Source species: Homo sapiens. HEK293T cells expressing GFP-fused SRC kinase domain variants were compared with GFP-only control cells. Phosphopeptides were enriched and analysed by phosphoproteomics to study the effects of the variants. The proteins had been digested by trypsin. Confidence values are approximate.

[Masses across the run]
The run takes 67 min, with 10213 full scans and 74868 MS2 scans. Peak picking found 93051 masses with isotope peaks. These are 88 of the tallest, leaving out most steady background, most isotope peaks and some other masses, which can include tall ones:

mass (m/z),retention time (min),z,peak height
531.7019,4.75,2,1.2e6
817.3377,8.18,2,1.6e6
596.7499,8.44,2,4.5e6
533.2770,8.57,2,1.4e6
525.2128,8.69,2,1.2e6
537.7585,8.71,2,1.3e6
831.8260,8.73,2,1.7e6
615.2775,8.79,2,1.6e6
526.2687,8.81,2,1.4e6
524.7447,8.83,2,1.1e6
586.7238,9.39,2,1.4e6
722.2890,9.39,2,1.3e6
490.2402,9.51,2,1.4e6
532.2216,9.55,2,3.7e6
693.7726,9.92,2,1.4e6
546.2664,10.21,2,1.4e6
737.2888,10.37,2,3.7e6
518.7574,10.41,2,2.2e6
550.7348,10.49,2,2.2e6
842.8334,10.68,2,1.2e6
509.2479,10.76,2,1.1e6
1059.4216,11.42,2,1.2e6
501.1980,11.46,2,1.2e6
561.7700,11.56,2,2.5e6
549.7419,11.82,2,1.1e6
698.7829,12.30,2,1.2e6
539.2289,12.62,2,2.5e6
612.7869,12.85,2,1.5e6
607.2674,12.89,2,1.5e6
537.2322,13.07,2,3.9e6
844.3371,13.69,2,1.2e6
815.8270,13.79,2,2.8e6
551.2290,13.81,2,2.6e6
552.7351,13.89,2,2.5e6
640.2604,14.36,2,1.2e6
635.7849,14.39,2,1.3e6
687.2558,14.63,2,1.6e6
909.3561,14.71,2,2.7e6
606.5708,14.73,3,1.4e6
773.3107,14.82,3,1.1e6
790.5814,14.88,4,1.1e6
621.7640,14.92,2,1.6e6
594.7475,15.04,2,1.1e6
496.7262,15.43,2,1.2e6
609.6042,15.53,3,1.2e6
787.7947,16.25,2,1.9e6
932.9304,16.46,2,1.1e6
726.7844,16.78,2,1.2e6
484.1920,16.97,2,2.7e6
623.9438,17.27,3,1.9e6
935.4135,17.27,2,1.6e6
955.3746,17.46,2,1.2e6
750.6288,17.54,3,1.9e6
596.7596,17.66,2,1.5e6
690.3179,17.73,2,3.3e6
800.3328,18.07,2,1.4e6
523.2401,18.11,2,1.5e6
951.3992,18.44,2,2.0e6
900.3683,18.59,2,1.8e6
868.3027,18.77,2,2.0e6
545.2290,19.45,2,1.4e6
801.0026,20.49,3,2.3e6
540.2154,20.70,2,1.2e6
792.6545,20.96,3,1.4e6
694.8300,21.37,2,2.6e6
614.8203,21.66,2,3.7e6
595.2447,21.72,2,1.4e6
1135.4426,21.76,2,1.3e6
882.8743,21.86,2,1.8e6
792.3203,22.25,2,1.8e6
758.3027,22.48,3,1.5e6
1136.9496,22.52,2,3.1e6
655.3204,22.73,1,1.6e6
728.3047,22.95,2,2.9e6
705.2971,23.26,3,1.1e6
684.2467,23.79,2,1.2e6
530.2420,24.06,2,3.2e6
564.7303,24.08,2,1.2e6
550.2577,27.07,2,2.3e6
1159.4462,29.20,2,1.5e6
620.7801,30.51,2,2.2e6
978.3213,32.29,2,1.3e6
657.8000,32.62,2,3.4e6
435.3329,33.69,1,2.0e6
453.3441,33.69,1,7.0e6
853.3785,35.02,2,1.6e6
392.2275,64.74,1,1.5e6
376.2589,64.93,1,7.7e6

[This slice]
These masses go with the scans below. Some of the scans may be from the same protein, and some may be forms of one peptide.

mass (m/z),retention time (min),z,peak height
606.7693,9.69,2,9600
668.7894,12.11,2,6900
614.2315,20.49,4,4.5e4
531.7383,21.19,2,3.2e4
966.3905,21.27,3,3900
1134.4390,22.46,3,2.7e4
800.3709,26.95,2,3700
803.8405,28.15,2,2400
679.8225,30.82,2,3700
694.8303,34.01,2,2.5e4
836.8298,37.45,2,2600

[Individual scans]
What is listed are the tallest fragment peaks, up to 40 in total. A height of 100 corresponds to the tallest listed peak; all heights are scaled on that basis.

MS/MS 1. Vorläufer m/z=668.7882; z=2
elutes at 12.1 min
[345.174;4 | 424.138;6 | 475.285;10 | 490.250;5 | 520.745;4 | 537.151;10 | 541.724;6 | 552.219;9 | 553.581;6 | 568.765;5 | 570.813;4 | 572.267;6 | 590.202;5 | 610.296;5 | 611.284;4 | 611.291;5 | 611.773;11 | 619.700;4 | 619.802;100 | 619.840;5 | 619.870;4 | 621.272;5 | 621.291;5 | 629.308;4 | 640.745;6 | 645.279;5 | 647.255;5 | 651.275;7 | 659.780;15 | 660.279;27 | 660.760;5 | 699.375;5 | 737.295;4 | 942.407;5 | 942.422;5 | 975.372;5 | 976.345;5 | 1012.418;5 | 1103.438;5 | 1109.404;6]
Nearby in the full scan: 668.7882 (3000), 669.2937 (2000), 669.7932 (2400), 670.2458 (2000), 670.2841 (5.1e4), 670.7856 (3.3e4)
Ions assigned: 475.285 y4; 699.375 y6; 942.407 y7; 1109.404 y8; 975.372 b7; 1103.438 b8; 552.219 b8++; 345.174 y3-NH3; 619.802 prec-H3PO4++; 659.780 prec-H2O++; 660.279 prec-NH3++
Likeliest peptide: KVS[Phospho]Y[Phospho]SHIQSK (0.95)
Source protein: Microtubule-associated protein 4 (MAP4, P27816)

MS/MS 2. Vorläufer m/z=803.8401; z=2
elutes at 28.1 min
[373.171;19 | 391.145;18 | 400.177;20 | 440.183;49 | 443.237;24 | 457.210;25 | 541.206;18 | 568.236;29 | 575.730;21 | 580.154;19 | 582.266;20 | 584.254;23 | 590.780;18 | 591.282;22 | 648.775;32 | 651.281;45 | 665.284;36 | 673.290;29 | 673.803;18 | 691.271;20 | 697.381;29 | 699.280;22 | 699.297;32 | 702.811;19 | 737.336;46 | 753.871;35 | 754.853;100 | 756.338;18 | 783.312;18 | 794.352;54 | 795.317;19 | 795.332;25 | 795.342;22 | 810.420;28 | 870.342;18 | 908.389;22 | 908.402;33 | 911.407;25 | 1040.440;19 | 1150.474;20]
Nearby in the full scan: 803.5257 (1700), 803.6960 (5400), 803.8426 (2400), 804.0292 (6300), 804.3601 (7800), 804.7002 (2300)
Ions assigned: 541.206 y5; 737.336 y7; 794.352 y8; 908.402 y9; 584.254 y11++; 648.775 y12++; 440.183 b3; 568.236 b4; 699.280 b5; 870.342 b7; 443.237 y5-H3PO4; 810.420 y9-H3PO4; 1150.474 y11-NH3; 575.730 y11-NH3++; 795.317 b6-H2O; 754.853 prec-H3PO4++; 795.332 prec-NH3++
Likeliest peptide: FYEQMNGPVAGAS[Phospho]R (0.99)
Source protein: Elongation factor 1-delta (EEF1D, P29692)

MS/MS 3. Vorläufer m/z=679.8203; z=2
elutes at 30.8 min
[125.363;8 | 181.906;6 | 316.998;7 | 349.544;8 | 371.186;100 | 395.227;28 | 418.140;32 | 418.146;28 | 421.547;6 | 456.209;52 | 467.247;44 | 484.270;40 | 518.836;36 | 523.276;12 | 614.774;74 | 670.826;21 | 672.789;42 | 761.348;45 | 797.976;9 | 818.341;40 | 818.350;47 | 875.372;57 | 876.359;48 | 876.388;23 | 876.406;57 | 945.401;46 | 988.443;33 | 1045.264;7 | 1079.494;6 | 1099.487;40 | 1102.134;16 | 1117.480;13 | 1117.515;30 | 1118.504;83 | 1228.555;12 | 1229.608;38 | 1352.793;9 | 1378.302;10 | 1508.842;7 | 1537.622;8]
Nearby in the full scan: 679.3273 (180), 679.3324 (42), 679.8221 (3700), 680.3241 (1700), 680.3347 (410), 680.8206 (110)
Ions assigned: 418.146 y2; 818.341 y6; 875.372 y7; 988.443 y8; 1117.480 y9; 371.186 b3; 484.270 b4; 1099.487 y9-H2O; 614.774 y10-NH3++; 467.247 b4-NH3; 523.276 b5-H2O; 670.826 prec-H2O++
Likeliest peptide: LQELGGTLEY[Phospho]R (0.85)
Source protein: Thiamine-triphosphatase (THTPA, Q9BU02)

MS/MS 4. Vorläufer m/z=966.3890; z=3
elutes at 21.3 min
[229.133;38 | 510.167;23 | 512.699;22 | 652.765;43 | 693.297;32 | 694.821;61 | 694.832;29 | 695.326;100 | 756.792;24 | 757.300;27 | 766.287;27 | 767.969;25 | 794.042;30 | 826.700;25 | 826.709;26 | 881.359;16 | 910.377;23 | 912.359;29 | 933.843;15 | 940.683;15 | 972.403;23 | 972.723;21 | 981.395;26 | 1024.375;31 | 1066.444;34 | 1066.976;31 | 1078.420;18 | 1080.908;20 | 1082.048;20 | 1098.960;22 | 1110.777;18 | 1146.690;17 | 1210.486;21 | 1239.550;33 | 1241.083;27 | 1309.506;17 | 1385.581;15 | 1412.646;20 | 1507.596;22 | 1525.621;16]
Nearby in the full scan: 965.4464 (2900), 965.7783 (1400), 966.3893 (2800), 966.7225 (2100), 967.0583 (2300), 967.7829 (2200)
Ions assigned: 1024.375 y9; 512.699 y9++; 1210.486 y11; 1525.621 y14; 1066.444 y19++; 510.167 b4; 766.287 b6; 1507.596 y14-H2O; 972.403 b17-NH3++
Likeliest peptide: YC[Carbamidomethyl]ADQQPENHEVDTSVSGAGC[Carbamidomethyl]TTY[Phospho]K (0.55)
Source protein: RAB7A-interacting MON1-CCZ1 complex subunit 1 (RIMOC1, A6NDU8), if the peptide is right

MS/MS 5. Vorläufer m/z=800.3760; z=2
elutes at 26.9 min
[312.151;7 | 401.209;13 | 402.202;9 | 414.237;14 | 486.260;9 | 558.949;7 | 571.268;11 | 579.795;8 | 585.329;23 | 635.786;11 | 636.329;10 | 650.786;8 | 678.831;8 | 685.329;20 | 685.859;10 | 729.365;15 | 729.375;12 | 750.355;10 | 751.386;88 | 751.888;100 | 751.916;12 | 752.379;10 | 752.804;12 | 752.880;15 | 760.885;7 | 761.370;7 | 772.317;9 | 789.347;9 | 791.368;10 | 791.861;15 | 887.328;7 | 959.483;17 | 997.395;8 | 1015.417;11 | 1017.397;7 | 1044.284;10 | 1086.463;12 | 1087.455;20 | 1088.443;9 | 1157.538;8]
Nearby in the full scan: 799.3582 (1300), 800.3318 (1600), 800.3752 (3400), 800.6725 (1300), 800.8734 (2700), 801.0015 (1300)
Ions assigned: 887.328 y7; 1015.417 y8; 1086.463 y9; 635.786 y11++; 685.329 y12++; 401.209 b4; 585.329 b6; 959.483 b9; 414.237 y4-H3PO4; 789.347 y7-H3PO4; 997.395 y8-H2O; 636.329 y12-H3PO4++; 312.151 b3-H2O; 1157.538 b11-H3PO4; 751.386 prec-H3PO4++; 791.368 prec-H2O++; 791.861 prec-NH3++; 751.888 prec-H3PO4++ 13C
Likeliest peptide: TEVALAKDMES[Phospho]PTK (0.90); TEVALAKDMESPT[Phospho]K (0.10)
Source protein: Microtubule-associated protein 4 (MAP4, P27816)

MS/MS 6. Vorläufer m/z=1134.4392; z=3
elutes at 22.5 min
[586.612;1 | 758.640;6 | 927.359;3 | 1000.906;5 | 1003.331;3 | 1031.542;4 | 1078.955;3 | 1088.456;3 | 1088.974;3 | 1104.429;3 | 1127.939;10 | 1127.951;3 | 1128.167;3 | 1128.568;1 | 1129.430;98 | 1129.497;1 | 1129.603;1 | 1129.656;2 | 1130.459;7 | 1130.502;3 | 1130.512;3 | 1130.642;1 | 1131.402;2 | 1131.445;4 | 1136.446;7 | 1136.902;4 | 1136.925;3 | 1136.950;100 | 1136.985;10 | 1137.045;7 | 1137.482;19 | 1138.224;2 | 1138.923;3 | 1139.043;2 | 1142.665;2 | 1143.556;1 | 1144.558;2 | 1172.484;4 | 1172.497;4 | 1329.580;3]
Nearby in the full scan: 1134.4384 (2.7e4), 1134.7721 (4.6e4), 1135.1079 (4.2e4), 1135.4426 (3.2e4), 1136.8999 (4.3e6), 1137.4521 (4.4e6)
Ions assigned: no assignments
Likeliest peptide: unassigned

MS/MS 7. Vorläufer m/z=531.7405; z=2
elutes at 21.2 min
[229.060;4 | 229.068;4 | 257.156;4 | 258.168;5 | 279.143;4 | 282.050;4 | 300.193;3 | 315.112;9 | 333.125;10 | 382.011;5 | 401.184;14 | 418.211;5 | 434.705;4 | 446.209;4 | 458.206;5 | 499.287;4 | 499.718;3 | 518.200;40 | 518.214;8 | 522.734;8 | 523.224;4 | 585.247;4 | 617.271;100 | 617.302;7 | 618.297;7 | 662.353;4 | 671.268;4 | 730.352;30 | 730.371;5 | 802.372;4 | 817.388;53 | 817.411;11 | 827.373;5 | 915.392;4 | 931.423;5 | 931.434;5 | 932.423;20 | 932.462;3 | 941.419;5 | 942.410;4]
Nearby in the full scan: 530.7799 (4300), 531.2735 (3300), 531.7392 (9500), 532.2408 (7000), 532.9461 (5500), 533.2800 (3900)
Ions assigned: 518.200 y3; 617.271 y4; 730.352 y5; 817.388 y6; 931.434 y7; 333.125 b3; 446.209 b4; 229.068 b2-NH3; 315.112 b3-H2O; 418.211 a4; 522.734 prec-H2O++; 523.224 prec-NH3++; 300.193 internal SIV
Likeliest peptide: MNSIVY[Phospho]QK (0.99)
Source protein: Protein PRRC2C (PRRC2C, Q9Y520)

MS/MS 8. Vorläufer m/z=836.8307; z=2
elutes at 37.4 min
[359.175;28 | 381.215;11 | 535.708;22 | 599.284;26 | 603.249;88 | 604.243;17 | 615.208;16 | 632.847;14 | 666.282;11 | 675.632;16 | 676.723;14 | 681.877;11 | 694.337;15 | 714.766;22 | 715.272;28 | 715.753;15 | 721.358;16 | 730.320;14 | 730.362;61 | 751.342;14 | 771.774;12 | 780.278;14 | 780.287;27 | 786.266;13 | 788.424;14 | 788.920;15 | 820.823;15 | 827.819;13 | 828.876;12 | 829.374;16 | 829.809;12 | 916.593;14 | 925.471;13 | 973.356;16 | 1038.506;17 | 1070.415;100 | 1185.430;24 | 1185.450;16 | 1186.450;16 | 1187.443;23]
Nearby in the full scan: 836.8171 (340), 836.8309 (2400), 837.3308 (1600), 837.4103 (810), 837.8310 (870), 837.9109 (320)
Ions assigned: 381.215 y3; 599.284 y5; 973.356 y7; 1070.415 y8; 535.708 y8++; 1185.430 y9; 714.766 y11++; 780.287 y12++; 359.175 b3; 603.249 b5; 771.774 y12-NH3++; 827.819 prec-H2O++; 715.272 y11++ 13C
Likeliest peptide: LMNEDPMY[Phospho]SMYAK (0.98)
Source protein: Signal transducing adapter molecule 1 (STAM, Q92783)

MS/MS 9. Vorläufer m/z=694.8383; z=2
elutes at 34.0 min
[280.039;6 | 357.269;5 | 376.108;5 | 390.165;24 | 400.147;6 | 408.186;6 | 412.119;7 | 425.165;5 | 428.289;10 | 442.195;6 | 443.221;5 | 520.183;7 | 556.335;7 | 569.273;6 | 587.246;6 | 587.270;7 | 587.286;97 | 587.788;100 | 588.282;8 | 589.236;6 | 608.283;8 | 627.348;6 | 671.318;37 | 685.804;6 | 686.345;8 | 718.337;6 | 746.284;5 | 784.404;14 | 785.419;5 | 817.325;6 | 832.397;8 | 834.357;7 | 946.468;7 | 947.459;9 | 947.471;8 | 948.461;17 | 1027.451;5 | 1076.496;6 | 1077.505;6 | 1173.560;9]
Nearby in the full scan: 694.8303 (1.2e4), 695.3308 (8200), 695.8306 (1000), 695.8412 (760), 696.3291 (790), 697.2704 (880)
Ions assigned: 428.289 y4; 671.318 y5; 784.404 y6; 947.459 y7; 1076.496 y8; 1173.560 y9; 587.286 y9++; 442.195 b4; 718.337 b6; 425.165 b4-NH3; 587.246 b5-H2O; 390.165 internal PEY; 520.183 internal YIY[Phospho]; 746.284 internal PEYIY[Phospho]; 587.788 y9++ 13C; 1077.505 y8 13C
Likeliest peptide: TNPEYIY[Phospho]APLK (0.90)
Source protein: NF-kappa-B-repressing factor (NKRF, O15226)

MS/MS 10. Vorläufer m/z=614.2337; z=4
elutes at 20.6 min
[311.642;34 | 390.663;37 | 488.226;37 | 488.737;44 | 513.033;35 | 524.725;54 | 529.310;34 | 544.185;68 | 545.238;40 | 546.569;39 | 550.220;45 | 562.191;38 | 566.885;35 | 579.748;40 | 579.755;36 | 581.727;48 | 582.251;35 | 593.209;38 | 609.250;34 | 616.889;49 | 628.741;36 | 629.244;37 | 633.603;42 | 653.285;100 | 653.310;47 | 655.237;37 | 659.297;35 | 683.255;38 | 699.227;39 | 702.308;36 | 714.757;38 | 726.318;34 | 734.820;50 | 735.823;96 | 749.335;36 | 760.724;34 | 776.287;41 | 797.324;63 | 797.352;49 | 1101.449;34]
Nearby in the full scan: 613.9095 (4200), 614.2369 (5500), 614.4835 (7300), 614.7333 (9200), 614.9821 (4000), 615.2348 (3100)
Ions assigned: no assignments
Likeliest peptide: unassigned

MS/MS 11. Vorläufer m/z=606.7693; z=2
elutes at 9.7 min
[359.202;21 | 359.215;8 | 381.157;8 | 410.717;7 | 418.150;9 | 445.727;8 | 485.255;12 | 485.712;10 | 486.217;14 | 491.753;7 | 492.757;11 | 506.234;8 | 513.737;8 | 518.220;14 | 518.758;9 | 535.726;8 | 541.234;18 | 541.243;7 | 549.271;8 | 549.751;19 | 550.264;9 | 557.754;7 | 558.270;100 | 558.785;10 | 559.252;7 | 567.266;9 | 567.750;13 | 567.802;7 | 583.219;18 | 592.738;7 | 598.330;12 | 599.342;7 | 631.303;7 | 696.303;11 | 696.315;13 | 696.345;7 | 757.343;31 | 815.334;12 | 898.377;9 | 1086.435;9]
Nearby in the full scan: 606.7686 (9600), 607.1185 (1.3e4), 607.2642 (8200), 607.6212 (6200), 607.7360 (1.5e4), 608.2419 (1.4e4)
Ions assigned: 898.377 y7
Likeliest peptide: KGEPAY[Phospho]ENPK (0.60)
Source protein: Autism susceptibility gene 2 protein (AUTS2, Q8WXX7), if the peptide is right

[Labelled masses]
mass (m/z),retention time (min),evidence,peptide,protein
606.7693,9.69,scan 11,KGEPAY[Phospho]ENPK (uncertain),"AUTS2, if the peptide is right"
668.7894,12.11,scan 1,KVS[Phospho]Y[Phospho]SHIQSK,MAP4
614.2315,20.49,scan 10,unassigned,-
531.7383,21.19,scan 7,MNSIVY[Phospho]QK,PRRC2C
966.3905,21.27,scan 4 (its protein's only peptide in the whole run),YC[Carbamidomethyl]ADQQPENHEVDTSVSGAGC[Carbamidomethyl]TTY[Phospho]K (uncertain),"RIMOC1, if the peptide is right (rests on one peptide)"
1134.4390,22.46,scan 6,unassigned,-
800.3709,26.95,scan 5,TEVALAKDMES[Phospho]PTK (site uncertain),MAP4
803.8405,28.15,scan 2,FYEQMNGPVAGAS[Phospho]R,EEF1D
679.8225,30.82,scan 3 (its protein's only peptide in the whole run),LQELGGTLEY[Phospho]R,THTPA (rests on one peptide)
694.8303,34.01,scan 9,TNPEYIY[Phospho]APLK,NKRF
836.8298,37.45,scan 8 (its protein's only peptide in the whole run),LMNEDPMY[Phospho]SMYAK,STAM (rests on one peptide)

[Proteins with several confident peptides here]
- Scans 1 and 5: 2 peptides of Microtubule-associated protein 4 (MAP4, P27816). These scans cover residues 270-283 and 998-1007 of its 1152 residues.